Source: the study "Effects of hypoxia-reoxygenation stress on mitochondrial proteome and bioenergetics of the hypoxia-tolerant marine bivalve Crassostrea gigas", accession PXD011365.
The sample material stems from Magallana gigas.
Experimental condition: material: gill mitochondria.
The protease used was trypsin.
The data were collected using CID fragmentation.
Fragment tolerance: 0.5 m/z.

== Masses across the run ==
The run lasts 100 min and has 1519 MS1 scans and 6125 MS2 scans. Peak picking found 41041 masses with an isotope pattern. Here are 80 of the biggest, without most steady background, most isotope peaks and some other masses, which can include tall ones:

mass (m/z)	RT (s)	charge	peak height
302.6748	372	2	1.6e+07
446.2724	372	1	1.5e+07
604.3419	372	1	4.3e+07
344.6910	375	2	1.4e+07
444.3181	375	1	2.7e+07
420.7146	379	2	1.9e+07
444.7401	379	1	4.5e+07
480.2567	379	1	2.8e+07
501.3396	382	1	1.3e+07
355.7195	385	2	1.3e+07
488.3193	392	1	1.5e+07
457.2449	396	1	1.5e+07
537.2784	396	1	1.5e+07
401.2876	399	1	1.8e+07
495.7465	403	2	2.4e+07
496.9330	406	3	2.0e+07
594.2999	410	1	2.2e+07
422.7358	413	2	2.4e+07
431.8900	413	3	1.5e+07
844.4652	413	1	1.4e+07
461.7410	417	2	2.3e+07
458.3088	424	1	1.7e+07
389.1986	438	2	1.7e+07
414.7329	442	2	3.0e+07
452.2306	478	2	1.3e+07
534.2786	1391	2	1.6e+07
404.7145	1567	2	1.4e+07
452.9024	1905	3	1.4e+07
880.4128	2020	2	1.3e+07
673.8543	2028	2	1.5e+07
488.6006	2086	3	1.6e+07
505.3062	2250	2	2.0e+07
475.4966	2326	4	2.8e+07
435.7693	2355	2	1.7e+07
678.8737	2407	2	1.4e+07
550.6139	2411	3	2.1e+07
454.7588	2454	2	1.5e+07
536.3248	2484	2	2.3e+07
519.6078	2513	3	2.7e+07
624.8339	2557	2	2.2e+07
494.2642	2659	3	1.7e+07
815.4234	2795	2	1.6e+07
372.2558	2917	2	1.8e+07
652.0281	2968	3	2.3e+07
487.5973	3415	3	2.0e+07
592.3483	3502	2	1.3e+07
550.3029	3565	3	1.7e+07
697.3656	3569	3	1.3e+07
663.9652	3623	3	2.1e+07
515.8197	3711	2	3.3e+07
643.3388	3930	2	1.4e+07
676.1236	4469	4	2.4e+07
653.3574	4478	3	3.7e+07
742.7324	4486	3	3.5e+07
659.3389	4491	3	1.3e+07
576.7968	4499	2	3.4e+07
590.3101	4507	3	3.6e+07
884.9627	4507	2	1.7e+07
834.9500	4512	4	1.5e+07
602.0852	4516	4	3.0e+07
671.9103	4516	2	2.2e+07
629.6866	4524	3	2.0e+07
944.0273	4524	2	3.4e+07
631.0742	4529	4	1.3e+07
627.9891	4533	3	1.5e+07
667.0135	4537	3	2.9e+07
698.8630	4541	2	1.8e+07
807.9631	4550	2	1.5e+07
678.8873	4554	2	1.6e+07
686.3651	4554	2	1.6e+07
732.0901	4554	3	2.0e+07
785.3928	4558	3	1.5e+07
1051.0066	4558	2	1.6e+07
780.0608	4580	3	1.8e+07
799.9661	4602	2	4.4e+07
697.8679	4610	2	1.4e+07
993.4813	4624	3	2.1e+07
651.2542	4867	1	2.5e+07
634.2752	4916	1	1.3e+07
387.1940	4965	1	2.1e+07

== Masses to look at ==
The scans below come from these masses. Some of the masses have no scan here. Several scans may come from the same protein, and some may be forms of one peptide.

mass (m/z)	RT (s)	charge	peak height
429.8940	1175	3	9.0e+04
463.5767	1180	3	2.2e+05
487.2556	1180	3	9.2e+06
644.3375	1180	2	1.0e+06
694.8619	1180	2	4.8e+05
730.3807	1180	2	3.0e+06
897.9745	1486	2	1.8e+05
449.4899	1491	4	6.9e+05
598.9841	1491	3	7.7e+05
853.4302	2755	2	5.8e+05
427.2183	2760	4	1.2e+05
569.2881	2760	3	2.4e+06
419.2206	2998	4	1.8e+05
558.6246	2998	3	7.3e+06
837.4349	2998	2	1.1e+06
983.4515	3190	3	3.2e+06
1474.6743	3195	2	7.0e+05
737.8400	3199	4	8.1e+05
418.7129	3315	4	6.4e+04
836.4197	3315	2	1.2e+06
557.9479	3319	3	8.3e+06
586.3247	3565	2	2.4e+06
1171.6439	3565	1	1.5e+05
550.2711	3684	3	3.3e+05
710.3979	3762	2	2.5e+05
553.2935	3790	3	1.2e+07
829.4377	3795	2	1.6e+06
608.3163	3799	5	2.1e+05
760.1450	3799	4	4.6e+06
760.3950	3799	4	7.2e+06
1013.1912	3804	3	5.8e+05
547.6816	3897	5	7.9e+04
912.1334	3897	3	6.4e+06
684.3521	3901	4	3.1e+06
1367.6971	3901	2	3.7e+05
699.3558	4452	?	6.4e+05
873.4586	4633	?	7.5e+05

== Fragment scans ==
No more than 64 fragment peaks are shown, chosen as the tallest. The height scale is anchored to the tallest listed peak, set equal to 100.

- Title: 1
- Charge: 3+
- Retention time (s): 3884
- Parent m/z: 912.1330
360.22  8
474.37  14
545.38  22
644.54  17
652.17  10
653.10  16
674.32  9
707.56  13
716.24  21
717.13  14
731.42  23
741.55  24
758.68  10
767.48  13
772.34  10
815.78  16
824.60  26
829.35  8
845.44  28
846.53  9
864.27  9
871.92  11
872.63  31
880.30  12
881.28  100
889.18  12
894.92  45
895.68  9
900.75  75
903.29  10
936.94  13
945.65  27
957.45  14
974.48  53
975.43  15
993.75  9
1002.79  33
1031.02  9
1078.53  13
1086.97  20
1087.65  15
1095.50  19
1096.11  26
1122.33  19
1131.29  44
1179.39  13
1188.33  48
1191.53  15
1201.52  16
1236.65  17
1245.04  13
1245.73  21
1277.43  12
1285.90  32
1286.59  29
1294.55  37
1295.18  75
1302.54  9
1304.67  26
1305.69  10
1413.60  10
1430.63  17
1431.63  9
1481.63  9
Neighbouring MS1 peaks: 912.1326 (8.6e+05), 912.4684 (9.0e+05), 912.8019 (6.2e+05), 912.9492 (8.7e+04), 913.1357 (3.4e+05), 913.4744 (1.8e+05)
Shortlist:
* GHLDNISNNLLIGATNIENGEANNVK (99%)
Source protein: Aconitate hydratase, mitochondrial (A0A8W8JSN8, Magallana gigas)
Peak identities:
| m/z | ion |
|---|---|
| 360.22 | y3 |
| 474.37 | y4 |
| 545.38 | y5 |
| 653.10 | b12²⁺ |
| 674.32 | y6 |
| 731.42 | y7 |
| 767.48 | b15²⁺ |
| 772.34 | y15²⁺ |
| 824.60 | b16²⁺ |
| 829.35 | y16²⁺ |
| 845.44 | y8 |
| 846.53 | y8+i |
| 881.28 | b17²⁺ |
| 945.65 | b18²⁺ |
| 957.45 | y9-NH3 |
| 974.48 | y9 |
| 975.43 | y9+i |
| 993.75 | b19-H2O²⁺ |
| 1002.79 | b19²⁺ |
| 1031.02 | b20²⁺ |
| 1078.53 | b10 |
| 1087.65 | y10 |
| 1095.50 | b21²⁺ |
| 1131.29 | b22²⁺ |
| 1188.33 | b23²⁺ |
| 1191.53 | b11 |
| 1201.52 | y11 |
| 1245.04 | b24²⁺ |
| 1285.90 | b25-H2O²⁺ |
| 1294.55 | b25²⁺ |
| 1302.54 | y12 |
| 1304.67 | b12 |
| 1305.69 | b12+i |
| 1430.63 | y14 |
| 1431.63 | y14+i |

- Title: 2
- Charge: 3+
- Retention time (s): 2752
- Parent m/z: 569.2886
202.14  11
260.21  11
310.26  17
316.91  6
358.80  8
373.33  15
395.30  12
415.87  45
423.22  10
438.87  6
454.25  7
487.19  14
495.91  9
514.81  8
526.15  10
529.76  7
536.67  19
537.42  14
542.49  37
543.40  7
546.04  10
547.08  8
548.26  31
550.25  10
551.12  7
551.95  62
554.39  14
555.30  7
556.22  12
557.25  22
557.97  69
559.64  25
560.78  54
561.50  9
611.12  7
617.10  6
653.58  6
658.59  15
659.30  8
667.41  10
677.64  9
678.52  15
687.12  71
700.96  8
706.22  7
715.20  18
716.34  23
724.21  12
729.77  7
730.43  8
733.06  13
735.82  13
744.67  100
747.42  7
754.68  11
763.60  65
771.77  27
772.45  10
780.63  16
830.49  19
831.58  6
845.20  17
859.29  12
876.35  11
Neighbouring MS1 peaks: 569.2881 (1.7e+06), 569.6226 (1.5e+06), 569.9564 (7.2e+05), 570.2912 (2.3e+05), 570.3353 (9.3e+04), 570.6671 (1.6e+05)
Shortlist:
* W(+31.99)DGKDIENM(+15.99)PVLIK (85%)
* other (15%)
Source protein: Aconitate hydratase, mitochondrial (A0A8W8JSN8, Magallana gigas)
Peak identities:
| m/z | ion |
|---|---|
| 260.21 | y2 |
| 358.80 | y6²⁺ |
| 373.33 | y3 |
| 415.87 | y7²⁺ |
| 438.87 | b7²⁺ |
| 454.25 | y4-H2O |
| 495.91 | b8²⁺ |
| 536.67 | y9²⁺ |
| 658.59 | y11²⁺ or b11-H2O²⁺ |
| 667.41 | b11²⁺ |
| 687.12 | y12²⁺ |
| 716.34 | y6 |
| 724.21 | b12²⁺ |
| 744.67 | y13²⁺ |
| 747.42 | b6 |
| 780.63 | b13²⁺ |
| 830.49 | y7 |
| 831.58 | y7+i |
| 876.35 | b7 |

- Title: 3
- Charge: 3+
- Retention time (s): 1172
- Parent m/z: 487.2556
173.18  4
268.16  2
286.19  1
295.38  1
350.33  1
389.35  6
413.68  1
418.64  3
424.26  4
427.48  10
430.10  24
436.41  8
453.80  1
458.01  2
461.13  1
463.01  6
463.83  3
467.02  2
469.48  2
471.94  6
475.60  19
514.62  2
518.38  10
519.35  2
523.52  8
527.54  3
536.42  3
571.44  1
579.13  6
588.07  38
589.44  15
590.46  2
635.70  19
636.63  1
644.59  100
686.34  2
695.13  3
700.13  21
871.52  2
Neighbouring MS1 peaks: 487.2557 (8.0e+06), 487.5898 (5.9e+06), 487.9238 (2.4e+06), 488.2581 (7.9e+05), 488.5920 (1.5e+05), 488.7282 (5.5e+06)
Shortlist:
* ATIERDGQAETLR (99%)
Source protein: Aconitate hydratase, mitochondrial (A0A8W8JSN8, Magallana gigas)
Peak identities:
| m/z | ion |
|---|---|
| 173.18 | b2 |
| 268.16 | b3-H2O |
| 389.35 | y3 |
| 427.48 | b8-H2O²⁺ |
| 430.10 | y11³⁺ |
| 471.94 | b9²⁺ |
| 518.38 | y4 |
| 519.35 | y4+i |
| 523.52 | y9²⁺ |
| 527.54 | b10-H2O²⁺ |
| 536.42 | b10²⁺ |
| 588.07 | y10²⁺ |
| 589.44 | y5 |
| 590.46 | y5+i |
| 635.70 | y11-H2O²⁺ |
| 644.59 | y11²⁺ |
| 695.13 | y12²⁺ |

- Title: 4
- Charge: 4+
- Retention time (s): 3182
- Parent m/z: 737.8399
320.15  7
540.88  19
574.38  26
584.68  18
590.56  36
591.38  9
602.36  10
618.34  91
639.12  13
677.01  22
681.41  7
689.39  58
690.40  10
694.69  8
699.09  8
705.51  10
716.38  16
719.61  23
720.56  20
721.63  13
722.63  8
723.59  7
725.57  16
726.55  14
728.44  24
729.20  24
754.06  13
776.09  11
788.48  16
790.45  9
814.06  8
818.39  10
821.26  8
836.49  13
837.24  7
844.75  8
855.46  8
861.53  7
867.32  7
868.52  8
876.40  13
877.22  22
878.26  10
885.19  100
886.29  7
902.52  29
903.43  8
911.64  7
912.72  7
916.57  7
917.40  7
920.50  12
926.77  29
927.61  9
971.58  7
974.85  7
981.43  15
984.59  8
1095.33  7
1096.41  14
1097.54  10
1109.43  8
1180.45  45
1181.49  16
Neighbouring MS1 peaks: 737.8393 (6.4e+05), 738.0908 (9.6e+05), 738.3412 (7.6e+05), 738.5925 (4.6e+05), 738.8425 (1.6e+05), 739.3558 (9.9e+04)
Shortlist:
* GFDPGQDTYQAPPADGSGVSVNVDPNSTR (90%)
Source protein: Aconitate hydratase, mitochondrial (A0A8W8JSN8, Magallana gigas)
Peak identities:
| m/z | ion |
|---|---|
| 320.15 | b3 |
| 574.38 | y5 |
| 602.36 | b6 |
| 689.39 | y6 |
| 690.40 | y6+i |
| 788.48 | y7 |
| 818.39 | b8 |
| 836.49 | y17²⁺ |
| 885.19 | y18²⁺ |
| 902.52 | y8 |
| 903.43 | y8+i |
| 911.64 | y19-H2O²⁺ |
| 920.50 | y19²⁺ |
| 981.43 | b9 |
| 984.59 | y20²⁺ or y9-NH3 |
| 1109.43 | b10 |
| 1180.45 | b11 |
| 1181.49 | b11+i |

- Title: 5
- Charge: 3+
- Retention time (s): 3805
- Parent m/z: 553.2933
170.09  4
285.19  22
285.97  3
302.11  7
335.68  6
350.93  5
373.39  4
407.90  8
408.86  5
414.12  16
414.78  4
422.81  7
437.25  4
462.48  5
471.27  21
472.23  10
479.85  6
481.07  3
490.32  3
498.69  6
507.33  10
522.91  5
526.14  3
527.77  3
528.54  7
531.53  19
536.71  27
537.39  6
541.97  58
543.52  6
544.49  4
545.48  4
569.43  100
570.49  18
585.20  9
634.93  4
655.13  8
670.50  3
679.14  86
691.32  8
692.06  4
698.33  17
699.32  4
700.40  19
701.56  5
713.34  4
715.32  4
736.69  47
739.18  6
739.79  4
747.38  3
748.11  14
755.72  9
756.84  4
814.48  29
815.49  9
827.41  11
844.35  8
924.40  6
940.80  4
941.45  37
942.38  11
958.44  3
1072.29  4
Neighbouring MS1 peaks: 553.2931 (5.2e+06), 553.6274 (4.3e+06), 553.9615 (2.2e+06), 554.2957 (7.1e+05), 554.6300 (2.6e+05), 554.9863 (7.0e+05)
Shortlist:
* WDGKDIENMPVLIK (99%)
Source protein: Aconitate hydratase, mitochondrial (A0A8W8JSN8, Magallana gigas)
Peak identities:
| m/z | ion |
|---|---|
| 285.19 | y5²⁺ |
| 302.11 | b2 |
| 373.39 | y3 |
| 407.90 | y7²⁺ |
| 414.12 | b7-NH3²⁺ or b7-H2O²⁺ |
| 422.81 | b7²⁺ |
| 479.85 | b8²⁺ |
| 536.71 | b9-NH3²⁺ or b9-H2O²⁺ |
| 569.43 | y5 |
| 570.49 | y5+i |
| 679.14 | y12²⁺ |
| 698.33 | b6-NH3 |
| 699.32 | b6-NH3+i |
| 700.40 | y6 |
| 701.56 | y6+i |
| 715.32 | b6 |
| 736.69 | y13²⁺ |
| 814.48 | y7 |
| 815.49 | y7+i |
| 844.35 | b7 |
| 958.44 | b8 |

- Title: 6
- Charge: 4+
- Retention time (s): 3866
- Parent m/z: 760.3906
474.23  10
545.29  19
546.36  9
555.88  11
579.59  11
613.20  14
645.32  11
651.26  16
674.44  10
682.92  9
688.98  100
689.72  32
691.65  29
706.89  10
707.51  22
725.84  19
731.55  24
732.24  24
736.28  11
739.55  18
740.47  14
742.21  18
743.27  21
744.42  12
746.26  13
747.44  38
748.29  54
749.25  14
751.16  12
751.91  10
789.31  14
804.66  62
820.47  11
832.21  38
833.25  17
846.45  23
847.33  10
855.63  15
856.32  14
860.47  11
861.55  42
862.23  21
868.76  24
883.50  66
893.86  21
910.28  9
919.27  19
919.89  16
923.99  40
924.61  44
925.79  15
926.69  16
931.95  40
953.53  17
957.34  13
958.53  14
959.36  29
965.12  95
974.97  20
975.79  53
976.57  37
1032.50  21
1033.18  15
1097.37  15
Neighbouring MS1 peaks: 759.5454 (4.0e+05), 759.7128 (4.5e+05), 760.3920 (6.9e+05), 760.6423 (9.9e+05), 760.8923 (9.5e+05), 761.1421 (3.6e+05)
Compared with scan 1, this peptide measures about 304.16 Da heavier. Shared peaks include scan 1's y4, y6 and y7. Shifted by that mass, divided by the ion's charge: that scan's b15²⁺ to 919.27 (b17²⁺ here), b18²⁺ to 1097.37 (b20²⁺ here).
Shortlist:
* FRGHLDNISNNLLIGATNIEN(+0.98)GEANNVK (55%)
* FRGHLDNISN(+0.98)NLLIGATNIENGEANNVK (10%)
* FRGHLDNISNN(+0.98)LLIGATNIENGEANNVK (10%)
* FRGHLDN(+0.98)ISNNLLIGATNIENGEANNVK (5%)
* other (20%)
Source protein: Aconitate hydratase, mitochondrial (A0A8W8JSN8, Magallana gigas), if the peptide is right
Peak identities (best match):
| m/z | ion |
|---|---|
| 474.23 | y4 |
| 674.44 | y6 |
| 688.98 | b19³⁺ |
| 691.65 | b12²⁺ |
| 731.55 | y7 |
| 748.29 | b13²⁺ |
| 804.66 | b14²⁺ |
| 846.45 | y8 |
| 847.33 | y8+i |
| 868.76 | b16²⁺ |
| 919.27 | b17²⁺ |
| 931.95 | b26³⁺ |
| 953.53 | b8 |
| 975.79 | y9 |
| 1097.37 | b20²⁺ |

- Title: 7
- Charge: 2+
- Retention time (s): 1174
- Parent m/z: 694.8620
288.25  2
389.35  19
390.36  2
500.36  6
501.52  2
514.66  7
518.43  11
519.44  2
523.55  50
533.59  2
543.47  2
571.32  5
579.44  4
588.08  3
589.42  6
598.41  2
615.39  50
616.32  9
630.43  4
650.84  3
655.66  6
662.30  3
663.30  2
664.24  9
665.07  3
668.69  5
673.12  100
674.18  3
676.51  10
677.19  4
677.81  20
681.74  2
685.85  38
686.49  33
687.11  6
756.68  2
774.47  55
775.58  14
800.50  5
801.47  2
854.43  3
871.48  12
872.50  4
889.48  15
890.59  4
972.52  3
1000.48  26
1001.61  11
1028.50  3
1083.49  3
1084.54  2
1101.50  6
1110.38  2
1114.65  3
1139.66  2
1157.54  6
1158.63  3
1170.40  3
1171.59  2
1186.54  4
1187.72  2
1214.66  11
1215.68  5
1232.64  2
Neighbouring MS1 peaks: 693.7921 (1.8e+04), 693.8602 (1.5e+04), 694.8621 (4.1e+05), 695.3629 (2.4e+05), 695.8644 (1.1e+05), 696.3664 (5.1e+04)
Compared with scan 3, the neutral mass is about 71.04 Da lighter. The two peak together, so the shorter may have broken off the longer in the ion source. Shared peaks include that scan's y3, y4, y5 and y9²⁺.
Shortlist:
* TIERDGQAETLR (99%)
Source protein: Aconitate hydratase, mitochondrial (A0A8W8JSN8, Magallana gigas)
Peak identities:
| m/z | ion |
|---|---|
| 288.25 | y2 |
| 389.35 | y3 |
| 390.36 | y3+i |
| 518.43 | y4 |
| 519.44 | y4+i |
| 523.55 | y9²⁺ |
| 571.32 | y5-H2O |
| 589.42 | y5 |
| 598.41 | b5-NH3 |
| 615.39 | b5 |
| 616.32 | b5+i |
| 685.85 | prec-H2O²⁺ |
| 774.47 | y7 |
| 775.58 | y7+i |
| 800.50 | b7 |
| 801.47 | b7+i |
| 854.43 | b8-NH3 |
| 871.48 | b8 |
| 889.48 | y8 |
| 890.59 | y8+i |
| 972.52 | a9 |
| 1000.48 | b9 |
| 1001.61 | b9+i |
| 1028.50 | y9-NH3 |
| 1083.49 | b10-H2O |
| 1101.50 | b10 |
| 1157.54 | y10-NH3 |
| 1158.63 | y10-NH3+i |
| 1214.66 | b11 |
| 1215.68 | b11+i |

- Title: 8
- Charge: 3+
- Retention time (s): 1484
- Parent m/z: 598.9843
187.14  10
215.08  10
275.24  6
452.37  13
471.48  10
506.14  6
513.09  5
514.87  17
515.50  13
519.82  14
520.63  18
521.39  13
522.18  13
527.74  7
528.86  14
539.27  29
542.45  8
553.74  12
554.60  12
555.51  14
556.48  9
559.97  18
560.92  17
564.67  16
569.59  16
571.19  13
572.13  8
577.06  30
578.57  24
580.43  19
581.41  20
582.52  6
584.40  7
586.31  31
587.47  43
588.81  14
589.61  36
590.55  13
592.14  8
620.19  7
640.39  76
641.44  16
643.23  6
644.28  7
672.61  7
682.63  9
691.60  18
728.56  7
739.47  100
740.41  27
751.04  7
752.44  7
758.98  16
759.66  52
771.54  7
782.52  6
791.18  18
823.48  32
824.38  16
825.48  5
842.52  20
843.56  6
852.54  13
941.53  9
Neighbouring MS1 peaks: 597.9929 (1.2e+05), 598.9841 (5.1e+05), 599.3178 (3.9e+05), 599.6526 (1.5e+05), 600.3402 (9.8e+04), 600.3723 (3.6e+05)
Shortlist:
* DVAKGEKNTIVTSYNR (99%)
Source protein: Aconitate hydratase, mitochondrial (A0A8W8JSN8, Magallana gigas)
Peak identities:
| m/z | ion |
|---|---|
| 187.14 | a2 |
| 215.08 | b2 |
| 452.37 | y3 |
| 471.48 | b5 |
| 528.86 | b10²⁺ |
| 539.27 | y4 |
| 569.59 | b11-H2O²⁺ |
| 578.57 | b11²⁺ |
| 589.61 | y10-H2O²⁺ |
| 640.39 | y5 |
| 641.44 | y5+i |
| 672.61 | b13²⁺ |
| 691.60 | y12²⁺ |
| 728.56 | b7 |
| 739.47 | y6 |
| 740.41 | y6+i |
| 791.18 | y14²⁺ |
| 842.52 | b8 |
| 843.56 | b8+i |
| 852.54 | y7 |

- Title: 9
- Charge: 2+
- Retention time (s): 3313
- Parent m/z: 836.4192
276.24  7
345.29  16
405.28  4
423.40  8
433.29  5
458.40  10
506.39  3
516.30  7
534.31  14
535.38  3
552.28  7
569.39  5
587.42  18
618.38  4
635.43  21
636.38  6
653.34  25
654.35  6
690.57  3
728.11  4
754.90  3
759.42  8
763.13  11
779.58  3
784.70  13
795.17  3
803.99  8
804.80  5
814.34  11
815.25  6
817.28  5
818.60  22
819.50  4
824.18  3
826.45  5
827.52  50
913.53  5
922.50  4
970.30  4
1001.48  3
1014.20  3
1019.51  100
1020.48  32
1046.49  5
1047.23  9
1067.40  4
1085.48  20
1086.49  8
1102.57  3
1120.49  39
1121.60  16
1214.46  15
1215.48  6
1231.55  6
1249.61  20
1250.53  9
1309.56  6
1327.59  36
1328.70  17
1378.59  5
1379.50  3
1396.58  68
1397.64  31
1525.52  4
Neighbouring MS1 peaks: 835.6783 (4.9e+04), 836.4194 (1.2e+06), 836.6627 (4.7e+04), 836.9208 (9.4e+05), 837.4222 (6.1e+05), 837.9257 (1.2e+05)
Shortlist:
* FKFETPYGDELPTK (99%)
Source protein: Aconitate hydratase, mitochondrial (A0A8W8JSN8, Magallana gigas)
Peak identities:
| m/z | ion |
|---|---|
| 276.24 | b2 |
| 345.29 | y3 |
| 405.28 | b3-H2O |
| 423.40 | b3 |
| 458.40 | y4 |
| 534.31 | b4-H2O |
| 552.28 | b4 |
| 569.39 | y5-H2O |
| 587.42 | y5 |
| 635.43 | b5-H2O |
| 653.34 | b5 |
| 654.35 | b5+i |
| 759.42 | y7 |
| 763.13 | y13²⁺ |
| 827.52 | prec-H2O²⁺ |
| 913.53 | b7 |
| 922.50 | y8 |
| 970.30 | b8 |
| 1001.48 | y9-H2O |
| 1019.51 | y9 |
| 1020.48 | y9+i |
| 1067.40 | b9-H2O |
| 1085.48 | b9 |
| 1086.49 | b9+i |
| 1102.57 | y10-H2O |
| 1120.49 | y10 |
| 1121.60 | y10+i |
| 1214.46 | b10 |
| 1215.48 | b10+i |
| 1231.55 | y11-H2O |
| 1249.61 | y11 |
| 1250.53 | y11+i |
| 1309.56 | b11-H2O |
| 1327.59 | b11 |
| 1328.70 | b11+i |
| 1378.59 | y12-H2O |
| 1379.50 | y12-H2O+i |
| 1396.58 | y12 |
| 1397.64 | y12+i |

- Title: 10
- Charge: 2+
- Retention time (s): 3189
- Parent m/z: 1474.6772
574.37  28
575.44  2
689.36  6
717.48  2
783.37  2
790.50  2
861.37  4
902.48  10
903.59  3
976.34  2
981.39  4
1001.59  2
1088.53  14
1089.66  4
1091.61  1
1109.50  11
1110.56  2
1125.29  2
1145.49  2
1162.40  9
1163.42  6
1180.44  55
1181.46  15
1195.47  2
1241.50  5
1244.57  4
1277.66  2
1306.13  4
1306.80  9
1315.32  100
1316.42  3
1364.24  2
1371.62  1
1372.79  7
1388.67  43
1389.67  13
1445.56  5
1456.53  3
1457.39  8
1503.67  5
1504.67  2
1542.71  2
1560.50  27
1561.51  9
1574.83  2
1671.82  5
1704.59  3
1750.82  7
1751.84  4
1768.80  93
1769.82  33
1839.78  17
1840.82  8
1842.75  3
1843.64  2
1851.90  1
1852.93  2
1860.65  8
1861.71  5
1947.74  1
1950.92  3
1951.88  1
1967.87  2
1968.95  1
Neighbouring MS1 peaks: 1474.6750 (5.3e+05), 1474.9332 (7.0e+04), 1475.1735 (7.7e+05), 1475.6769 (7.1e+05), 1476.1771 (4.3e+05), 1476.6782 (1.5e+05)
The same neutral mass as scan 4, at another charge and at about the same time. Shared peaks include that scan's b9, b10, b11, y5 and y8.
Shortlist:
* GFDPGQDTYQAPPADGSGVSVNVDPNSTR (99%)
Source protein: Aconitate hydratase, mitochondrial (A0A8W8JSN8, Magallana gigas)
Peak identities:
| m/z | ion |
|---|---|
| 574.37 | y5 |
| 575.44 | y5+i |
| 717.48 | b7 |
| 790.50 | a8 |
| 902.48 | y8 |
| 903.59 | y8+i |
| 981.39 | b9 |
| 1001.59 | y9 |
| 1088.53 | y10 |
| 1089.66 | y10+i |
| 1109.50 | b10 |
| 1110.56 | b10+i |
| 1162.40 | b11-H2O |
| 1180.44 | b11 |
| 1181.46 | b11+i |
| 1244.57 | y12 |
| 1277.66 | b12 |
| 1306.13 | y26-H2O²⁺ |
| 1315.32 | y26²⁺ |
| 1372.79 | y27²⁺ |
| 1388.67 | y14 |
| 1389.67 | y14+i |
| 1445.56 | b14 |
| 1503.67 | y15 |
| 1504.67 | y15+i |
| 1560.50 | b15 |
| 1561.51 | b15+i |
| 1671.82 | y17 |
| 1704.59 | b17 |
| 1750.82 | y18-H2O |
| 1768.80 | y18 |
| 1769.82 | y18+i |
| 1839.78 | y19 |
| 1840.82 | y19+i |
| 1842.75 | b19-H2O |
| 1860.65 | b19 |
| 1861.71 | b19+i |
| 1947.74 | b20 |
| 1950.92 | y20-NH3 |
| 1951.88 | y20-NH3+i |
| 1967.87 | y20 |
| 1968.95 | y20+i |

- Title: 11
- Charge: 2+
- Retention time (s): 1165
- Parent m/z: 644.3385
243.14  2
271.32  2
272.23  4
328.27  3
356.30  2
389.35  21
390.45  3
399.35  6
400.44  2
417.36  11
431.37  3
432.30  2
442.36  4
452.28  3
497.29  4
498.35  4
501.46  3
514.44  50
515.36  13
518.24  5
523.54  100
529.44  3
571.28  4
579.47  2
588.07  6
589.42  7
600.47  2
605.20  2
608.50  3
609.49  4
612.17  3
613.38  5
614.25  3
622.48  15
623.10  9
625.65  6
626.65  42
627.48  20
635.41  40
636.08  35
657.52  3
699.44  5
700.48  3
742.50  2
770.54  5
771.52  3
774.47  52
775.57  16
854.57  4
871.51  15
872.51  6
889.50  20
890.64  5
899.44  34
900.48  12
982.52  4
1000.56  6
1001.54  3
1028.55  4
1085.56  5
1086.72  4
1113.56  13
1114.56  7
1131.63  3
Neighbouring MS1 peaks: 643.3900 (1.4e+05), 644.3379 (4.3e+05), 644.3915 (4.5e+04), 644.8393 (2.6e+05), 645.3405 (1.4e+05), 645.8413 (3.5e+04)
Compared with scan 7, this peptide measures about 101.05 Da lighter. The two peak together, so the shorter may have broken off the longer in the ion source. Shared peaks include that scan's y3, y4, y5, y7, y8 and y9²⁺. Moved by the same mass: that scan's b5 to 514.44 (b4 here), b8 to 770.54 (b7 here), b9 to 899.44 (b8 here), b10 to 1000.56 (b9 here), b11 to 1113.56 (b10 here).
Shortlist:
* IERDGQAETLR (99%)
Source protein: Aconitate hydratase, mitochondrial (A0A8W8JSN8, Magallana gigas)
Peak identities:
| m/z | ion |
|---|---|
| 243.14 | b2 |
| 271.32 | y2-NH3 |
| 389.35 | y3 |
| 390.45 | y3+i |
| 399.35 | b3 |
| 400.44 | b3+i |
| 497.29 | b4-NH3 |
| 514.44 | b4 |
| 515.36 | b4+i |
| 518.24 | y4 |
| 523.54 | y9²⁺ |
| 571.28 | b5 |
| 589.42 | y5 |
| 635.41 | prec-H2O²⁺ |
| 742.50 | a7 |
| 770.54 | b7 |
| 771.52 | b7+i |
| 774.47 | y7 |
| 775.57 | y7+i |
| 871.51 | y8-H2O or a8 |
| 889.50 | y8 |
| 890.64 | y8+i |
| 899.44 | b8 |
| 900.48 | b8+i |
| 982.52 | b9-H2O |
| 1000.56 | b9 |
| 1001.54 | b9+i |
| 1028.55 | y9-NH3 |
| 1113.56 | b10 |
| 1114.56 | b10+i |

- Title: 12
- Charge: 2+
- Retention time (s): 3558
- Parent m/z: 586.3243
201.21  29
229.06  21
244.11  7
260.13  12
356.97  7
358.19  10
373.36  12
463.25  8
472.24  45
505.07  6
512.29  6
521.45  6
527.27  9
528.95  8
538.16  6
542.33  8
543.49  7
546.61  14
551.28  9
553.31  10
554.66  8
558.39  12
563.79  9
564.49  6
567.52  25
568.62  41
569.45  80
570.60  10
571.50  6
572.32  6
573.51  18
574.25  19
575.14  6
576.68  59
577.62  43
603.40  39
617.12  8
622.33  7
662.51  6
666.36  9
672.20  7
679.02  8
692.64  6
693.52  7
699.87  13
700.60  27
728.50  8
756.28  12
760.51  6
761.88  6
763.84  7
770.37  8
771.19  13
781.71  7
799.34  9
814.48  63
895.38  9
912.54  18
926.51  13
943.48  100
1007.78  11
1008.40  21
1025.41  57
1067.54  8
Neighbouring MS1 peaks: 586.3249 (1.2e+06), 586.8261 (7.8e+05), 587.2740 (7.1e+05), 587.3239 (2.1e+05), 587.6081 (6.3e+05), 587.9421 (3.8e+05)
Against scan 5, the neutral mass is about 486.22 Da lighter. The peaks in common include that scan's y3, y5, y6 and y7. Shifted by that mass: that scan's b6 to 229.06 (b2 here), b7 to 358.19 (b3 here).
Shortlist:
* DIENMPVLIK (99%)
Source protein: Aconitate hydratase, mitochondrial (A0A8W8JSN8, Magallana gigas)
Peak identities:
| m/z | ion |
|---|---|
| 201.21 | a2 |
| 229.06 | b2 |
| 260.13 | y2 |
| 358.19 | b3 |
| 373.36 | y3 |
| 472.24 | b4 or y4 |
| 528.95 | y9²⁺ |
| 569.45 | y5 |
| 570.60 | y5+i |
| 603.40 | b5 |
| 700.60 | y6 |
| 799.34 | b7 |
| 814.48 | y7 |
| 895.38 | b8-NH3 |
| 912.54 | b8 |
| 926.51 | y8-NH3 |
| 943.48 | y8 |
| 1008.40 | b9-NH3 |
| 1025.41 | b9 |

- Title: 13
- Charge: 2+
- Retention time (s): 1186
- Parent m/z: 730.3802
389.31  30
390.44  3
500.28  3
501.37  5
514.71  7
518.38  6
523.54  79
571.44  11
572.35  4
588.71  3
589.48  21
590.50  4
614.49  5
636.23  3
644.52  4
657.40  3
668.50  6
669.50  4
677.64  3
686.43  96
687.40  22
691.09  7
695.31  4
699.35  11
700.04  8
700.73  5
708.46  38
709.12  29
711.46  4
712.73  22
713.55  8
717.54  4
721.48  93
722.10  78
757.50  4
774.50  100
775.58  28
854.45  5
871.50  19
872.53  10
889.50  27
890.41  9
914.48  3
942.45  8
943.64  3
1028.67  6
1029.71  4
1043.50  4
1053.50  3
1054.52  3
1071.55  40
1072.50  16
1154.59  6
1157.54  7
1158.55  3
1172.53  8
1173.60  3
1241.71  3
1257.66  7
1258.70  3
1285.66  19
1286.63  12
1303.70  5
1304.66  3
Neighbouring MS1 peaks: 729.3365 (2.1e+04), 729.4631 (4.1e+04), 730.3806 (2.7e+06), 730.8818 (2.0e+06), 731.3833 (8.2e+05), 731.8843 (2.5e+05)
The same neutral mass as scan 3, in a different charge state and at about the same time. The peaks in common include scan 3's y3, y4, y5, y9²⁺ and y11²⁺.
Shortlist:
* ATIERDGQAETLR (99%)
Source protein: Aconitate hydratase, mitochondrial (A0A8W8JSN8, Magallana gigas)
Peak identities:
| m/z | ion |
|---|---|
| 389.31 | y3 |
| 390.44 | y3+i |
| 500.28 | y4-H2O |
| 501.37 | y4-NH3 |
| 518.38 | y4 |
| 523.54 | y9²⁺ |
| 571.44 | b5 |
| 589.48 | y5 |
| 590.50 | y5+i |
| 644.52 | y11²⁺ |
| 668.50 | b6-H2O |
| 686.43 | b6 |
| 687.40 | b6+i |
| 699.35 | y6-H2O |
| 717.54 | y6 |
| 721.48 | prec-H2O²⁺ |
| 757.50 | y7-NH3 |
| 774.50 | y7 |
| 775.58 | y7+i |
| 854.45 | b8-NH3 |
| 871.50 | b8 |
| 872.53 | b8+i |
| 889.50 | y8 |
| 890.41 | y8+i |
| 942.45 | b9 |
| 943.64 | b9+i |
| 1028.67 | y9-NH3 |
| 1029.71 | y9-NH3+i |
| 1053.50 | b10-H2O |
| 1054.52 | b10-NH3 |
| 1071.55 | b10 |
| 1072.50 | b10+i |
| 1154.59 | b11-H2O |
| 1157.54 | y10-NH3 |
| 1158.55 | y10-NH3+i |
| 1172.53 | b11 |
| 1173.60 | b11+i |
| 1257.66 | a12 |
| 1285.66 | b12 |
| 1286.63 | b12+i |

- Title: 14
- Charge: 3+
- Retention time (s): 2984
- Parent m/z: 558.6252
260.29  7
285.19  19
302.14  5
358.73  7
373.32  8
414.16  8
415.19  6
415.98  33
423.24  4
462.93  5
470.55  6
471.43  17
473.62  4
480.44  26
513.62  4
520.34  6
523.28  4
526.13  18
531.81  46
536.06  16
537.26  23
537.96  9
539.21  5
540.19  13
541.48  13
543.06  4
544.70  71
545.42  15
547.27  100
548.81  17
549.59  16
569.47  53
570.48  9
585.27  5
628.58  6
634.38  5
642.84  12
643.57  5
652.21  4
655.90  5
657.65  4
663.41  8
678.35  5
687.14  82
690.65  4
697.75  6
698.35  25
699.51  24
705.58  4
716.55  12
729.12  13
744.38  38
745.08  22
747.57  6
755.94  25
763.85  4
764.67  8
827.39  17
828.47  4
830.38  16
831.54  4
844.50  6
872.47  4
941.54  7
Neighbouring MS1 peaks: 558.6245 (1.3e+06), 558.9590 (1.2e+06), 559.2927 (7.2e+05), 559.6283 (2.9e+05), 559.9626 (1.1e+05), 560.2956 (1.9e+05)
Compared with scan 5, the neutral mass is about 16.00 Da heavier. The peaks in common include that scan's b2, b7, y3 and y5. Shifted by that mass, divided by the ion's charge: that scan's y6 to 716.55, y7 to 830.38, y7²⁺ to 415.98, y12²⁺ to 687.14, y13²⁺ to 744.38.
Shortlist:
* WDGKDIENM(+15.99)PVLIK (99%)
Source protein: Aconitate hydratase, mitochondrial (A0A8W8JSN8, Magallana gigas)
Peak identities:
| m/z | ion |
|---|---|
| 260.29 | y2 |
| 285.19 | y5²⁺ or b2-NH3 |
| 302.14 | b2 |
| 373.32 | y3 |
| 415.98 | y7²⁺ |
| 480.44 | y8²⁺ |
| 537.26 | y9²⁺ |
| 544.70 | b9-H2O²⁺ or b9-NH3²⁺ |
| 569.47 | y5 |
| 570.48 | y5+i |
| 687.14 | y12²⁺ |
| 698.35 | b6-NH3 or y6-H2O |
| 716.55 | y6 |
| 744.38 | y13²⁺ |
| 764.67 | b13²⁺ |
| 830.38 | y7 |
| 831.54 | y7+i |
| 844.50 | b7 |

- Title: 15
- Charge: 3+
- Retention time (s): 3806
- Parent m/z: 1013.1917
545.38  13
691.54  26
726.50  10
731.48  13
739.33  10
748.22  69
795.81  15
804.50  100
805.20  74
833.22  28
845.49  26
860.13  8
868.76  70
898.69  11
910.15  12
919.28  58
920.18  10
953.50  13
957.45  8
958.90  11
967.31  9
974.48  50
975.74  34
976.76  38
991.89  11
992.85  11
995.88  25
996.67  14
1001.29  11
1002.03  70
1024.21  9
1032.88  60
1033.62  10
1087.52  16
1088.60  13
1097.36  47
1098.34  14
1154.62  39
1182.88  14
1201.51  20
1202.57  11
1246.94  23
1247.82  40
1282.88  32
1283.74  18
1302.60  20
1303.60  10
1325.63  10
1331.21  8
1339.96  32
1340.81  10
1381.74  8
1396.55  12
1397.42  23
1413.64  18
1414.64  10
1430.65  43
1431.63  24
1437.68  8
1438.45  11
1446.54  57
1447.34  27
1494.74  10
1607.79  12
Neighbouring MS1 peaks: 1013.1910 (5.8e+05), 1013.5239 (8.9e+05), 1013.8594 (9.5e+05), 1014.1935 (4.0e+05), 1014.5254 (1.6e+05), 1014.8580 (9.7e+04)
Relative to scan 1, the neutral mass is about 303.18 Da heavier. The peaks in common include scan 1's y5, y7, y8, y9, y10, y11, y12 and y14. Shifted by that mass, divided by the ion's charge: that scan's b10 to 1381.74 (b12 here), b11 to 1494.74 (b13 here), b12 to 1607.79 (b14 here), b12²⁺ to 804.50 (b14²⁺ here), b15²⁺ to 919.28 (b17²⁺ here).
Shortlist:
* FRGHLDNISNNLLIGATNIENGEANNVK (99%)
Source protein: Aconitate hydratase, mitochondrial (A0A8W8JSN8, Magallana gigas)
Peak identities:
| m/z | ion |
|---|---|
| 545.38 | y5 |
| 691.54 | b12²⁺ |
| 726.50 | b6 |
| 731.48 | y7 |
| 748.22 | b13²⁺ |
| 804.50 | b14²⁺ |
| 833.22 | b15²⁺ |
| 845.49 | y8 |
| 868.76 | b16²⁺ |
| 910.15 | b17-H2O²⁺ |
| 919.28 | b17²⁺ |
| 953.50 | b8 |
| 957.45 | y9-NH3 |
| 974.48 | y9 |
| 1032.88 | b19²⁺ |
| 1087.52 | y10 |
| 1088.60 | y10+i |
| 1097.36 | b20²⁺ |
| 1154.62 | b10 |
| 1182.88 | b22²⁺ |
| 1201.51 | y11 |
| 1202.57 | y11+i |
| 1282.88 | b24²⁺ |
| 1302.60 | y12 |
| 1303.60 | y12+i |
| 1339.96 | b25²⁺ |
| 1381.74 | b12 |
| 1430.65 | y14 |
| 1431.63 | y14+i |
| 1446.54 | b27²⁺ |
| 1494.74 | b13 |
| 1607.79 | b14 |

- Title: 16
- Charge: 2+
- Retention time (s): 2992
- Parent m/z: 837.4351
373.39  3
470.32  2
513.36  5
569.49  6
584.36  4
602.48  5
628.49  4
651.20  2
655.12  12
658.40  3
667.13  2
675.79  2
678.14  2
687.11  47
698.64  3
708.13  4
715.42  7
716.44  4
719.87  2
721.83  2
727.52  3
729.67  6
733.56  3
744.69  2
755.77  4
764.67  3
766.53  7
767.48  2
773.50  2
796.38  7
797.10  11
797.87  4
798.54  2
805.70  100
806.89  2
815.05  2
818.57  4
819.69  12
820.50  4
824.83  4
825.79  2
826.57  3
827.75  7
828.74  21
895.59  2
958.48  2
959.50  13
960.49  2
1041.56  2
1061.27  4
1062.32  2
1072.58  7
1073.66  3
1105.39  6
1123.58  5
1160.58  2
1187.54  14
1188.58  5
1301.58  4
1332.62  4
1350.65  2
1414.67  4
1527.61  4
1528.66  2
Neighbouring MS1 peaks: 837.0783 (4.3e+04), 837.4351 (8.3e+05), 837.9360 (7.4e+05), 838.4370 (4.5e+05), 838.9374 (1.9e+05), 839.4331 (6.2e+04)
The same neutral mass as scan 14, in a different charge state and at about the same time. Shared peaks include scan 14's y3, y5 and y12²⁺.
Shortlist:
* WDGKDIENM(+15.99)PVLIK (99%)
Source protein: Aconitate hydratase, mitochondrial (A0A8W8JSN8, Magallana gigas)
Peak identities:
| m/z | ion |
|---|---|
| 373.39 | y3 |
| 470.32 | b4-NH3 |
| 569.49 | y5 |
| 584.36 | b5-H2O |
| 658.40 | y11²⁺ |
| 687.11 | y12²⁺ |
| 715.42 | b6 |
| 828.74 | prec-H2O²⁺ |
| 958.48 | b8 |
| 959.50 | y8 |
| 960.49 | y8+i |
| 1072.58 | y9 |
| 1073.66 | y9+i |
| 1105.39 | b9 |
| 1187.54 | y10 |
| 1188.58 | y10+i |
| 1301.58 | b11 |
| 1414.67 | b12 |
| 1527.61 | b13 |
| 1528.66 | b13+i |

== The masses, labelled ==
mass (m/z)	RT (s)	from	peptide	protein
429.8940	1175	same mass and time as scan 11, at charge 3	IERDGQAETLR	Aconitate hydratase, mitochondrial (A0A8W8JSN8)
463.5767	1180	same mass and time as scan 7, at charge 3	TIERDGQAETLR	Aconitate hydratase, mitochondrial (A0A8W8JSN8)
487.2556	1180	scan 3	ATIERDGQAETLR	Aconitate hydratase, mitochondrial (A0A8W8JSN8)
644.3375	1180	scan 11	IERDGQAETLR	Aconitate hydratase, mitochondrial (A0A8W8JSN8)
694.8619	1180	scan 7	TIERDGQAETLR	Aconitate hydratase, mitochondrial (A0A8W8JSN8)
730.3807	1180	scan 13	ATIERDGQAETLR	Aconitate hydratase, mitochondrial (A0A8W8JSN8)
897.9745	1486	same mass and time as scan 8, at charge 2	DVAKGEKNTIVTSYNR	Aconitate hydratase, mitochondrial (A0A8W8JSN8)
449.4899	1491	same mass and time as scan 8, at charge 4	DVAKGEKNTIVTSYNR	Aconitate hydratase, mitochondrial (A0A8W8JSN8)
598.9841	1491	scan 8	DVAKGEKNTIVTSYNR	Aconitate hydratase, mitochondrial (A0A8W8JSN8)
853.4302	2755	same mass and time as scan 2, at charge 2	W(+31.99)DGKDIENM(+15.99)PVLIK	Aconitate hydratase, mitochondrial (A0A8W8JSN8)
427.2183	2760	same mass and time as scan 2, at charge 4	W(+31.99)DGKDIENM(+15.99)PVLIK	Aconitate hydratase, mitochondrial (A0A8W8JSN8)
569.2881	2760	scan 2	W(+31.99)DGKDIENM(+15.99)PVLIK	Aconitate hydratase, mitochondrial (A0A8W8JSN8)
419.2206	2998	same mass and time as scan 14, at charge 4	WDGKDIENM(+15.99)PVLIK	Aconitate hydratase, mitochondrial (A0A8W8JSN8)
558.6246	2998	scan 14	WDGKDIENM(+15.99)PVLIK	Aconitate hydratase, mitochondrial (A0A8W8JSN8)
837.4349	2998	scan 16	WDGKDIENM(+15.99)PVLIK	Aconitate hydratase, mitochondrial (A0A8W8JSN8)
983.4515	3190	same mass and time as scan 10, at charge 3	GFDPGQDTYQAPPADGSGVSVNVDPNSTR	Aconitate hydratase, mitochondrial (A0A8W8JSN8)
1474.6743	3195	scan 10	GFDPGQDTYQAPPADGSGVSVNVDPNSTR	Aconitate hydratase, mitochondrial (A0A8W8JSN8)
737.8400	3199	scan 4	GFDPGQDTYQAPPADGSGVSVNVDPNSTR	Aconitate hydratase, mitochondrial (A0A8W8JSN8)
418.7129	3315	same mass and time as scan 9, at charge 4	FKFETPYGDELPTK	Aconitate hydratase, mitochondrial (A0A8W8JSN8)
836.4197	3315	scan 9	FKFETPYGDELPTK	Aconitate hydratase, mitochondrial (A0A8W8JSN8)
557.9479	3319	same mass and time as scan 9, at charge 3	FKFETPYGDELPTK	Aconitate hydratase, mitochondrial (A0A8W8JSN8)
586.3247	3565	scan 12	DIENMPVLIK	Aconitate hydratase, mitochondrial (A0A8W8JSN8)
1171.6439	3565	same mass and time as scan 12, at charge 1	DIENMPVLIK	Aconitate hydratase, mitochondrial (A0A8W8JSN8)
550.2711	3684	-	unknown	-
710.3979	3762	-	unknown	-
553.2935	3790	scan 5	WDGKDIENMPVLIK	Aconitate hydratase, mitochondrial (A0A8W8JSN8)
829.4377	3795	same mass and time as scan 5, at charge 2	WDGKDIENMPVLIK	Aconitate hydratase, mitochondrial (A0A8W8JSN8)
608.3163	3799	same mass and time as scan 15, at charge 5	FRGHLDNISNNLLIGATNIENGEANNVK	Aconitate hydratase, mitochondrial (A0A8W8JSN8)
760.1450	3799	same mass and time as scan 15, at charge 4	FRGHLDNISNNLLIGATNIENGEANNVK	Aconitate hydratase, mitochondrial (A0A8W8JSN8)
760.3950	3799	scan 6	FRGHLDNISNNLLIGATNIEN(+0.98)GEANNVK (uncertain)	Aconitate hydratase, mitochondrial (A0A8W8JSN8), if the peptide is right
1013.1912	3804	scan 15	FRGHLDNISNNLLIGATNIENGEANNVK	Aconitate hydratase, mitochondrial (A0A8W8JSN8)
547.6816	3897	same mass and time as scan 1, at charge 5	GHLDNISNNLLIGATNIENGEANNVK	Aconitate hydratase, mitochondrial (A0A8W8JSN8)
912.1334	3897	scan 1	GHLDNISNNLLIGATNIENGEANNVK	Aconitate hydratase, mitochondrial (A0A8W8JSN8)
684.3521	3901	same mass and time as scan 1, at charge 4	GHLDNISNNLLIGATNIENGEANNVK	Aconitate hydratase, mitochondrial (A0A8W8JSN8)
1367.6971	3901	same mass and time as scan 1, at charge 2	GHLDNISNNLLIGATNIENGEANNVK	Aconitate hydratase, mitochondrial (A0A8W8JSN8)
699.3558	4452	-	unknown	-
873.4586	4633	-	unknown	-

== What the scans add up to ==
- Scans 1, 2, 3, 4, 5, 7, 8, 9, 10, 11, 12, 13, 14, 15 and 16: 10 peptides of Aconitate hydratase, mitochondrial (A0A8W8JSN8, Magallana gigas). These scans cover residues 426-438, 460-475, 523-565, 575-588 and 607-634 of its 783 residues. Scan 6 may belong here too.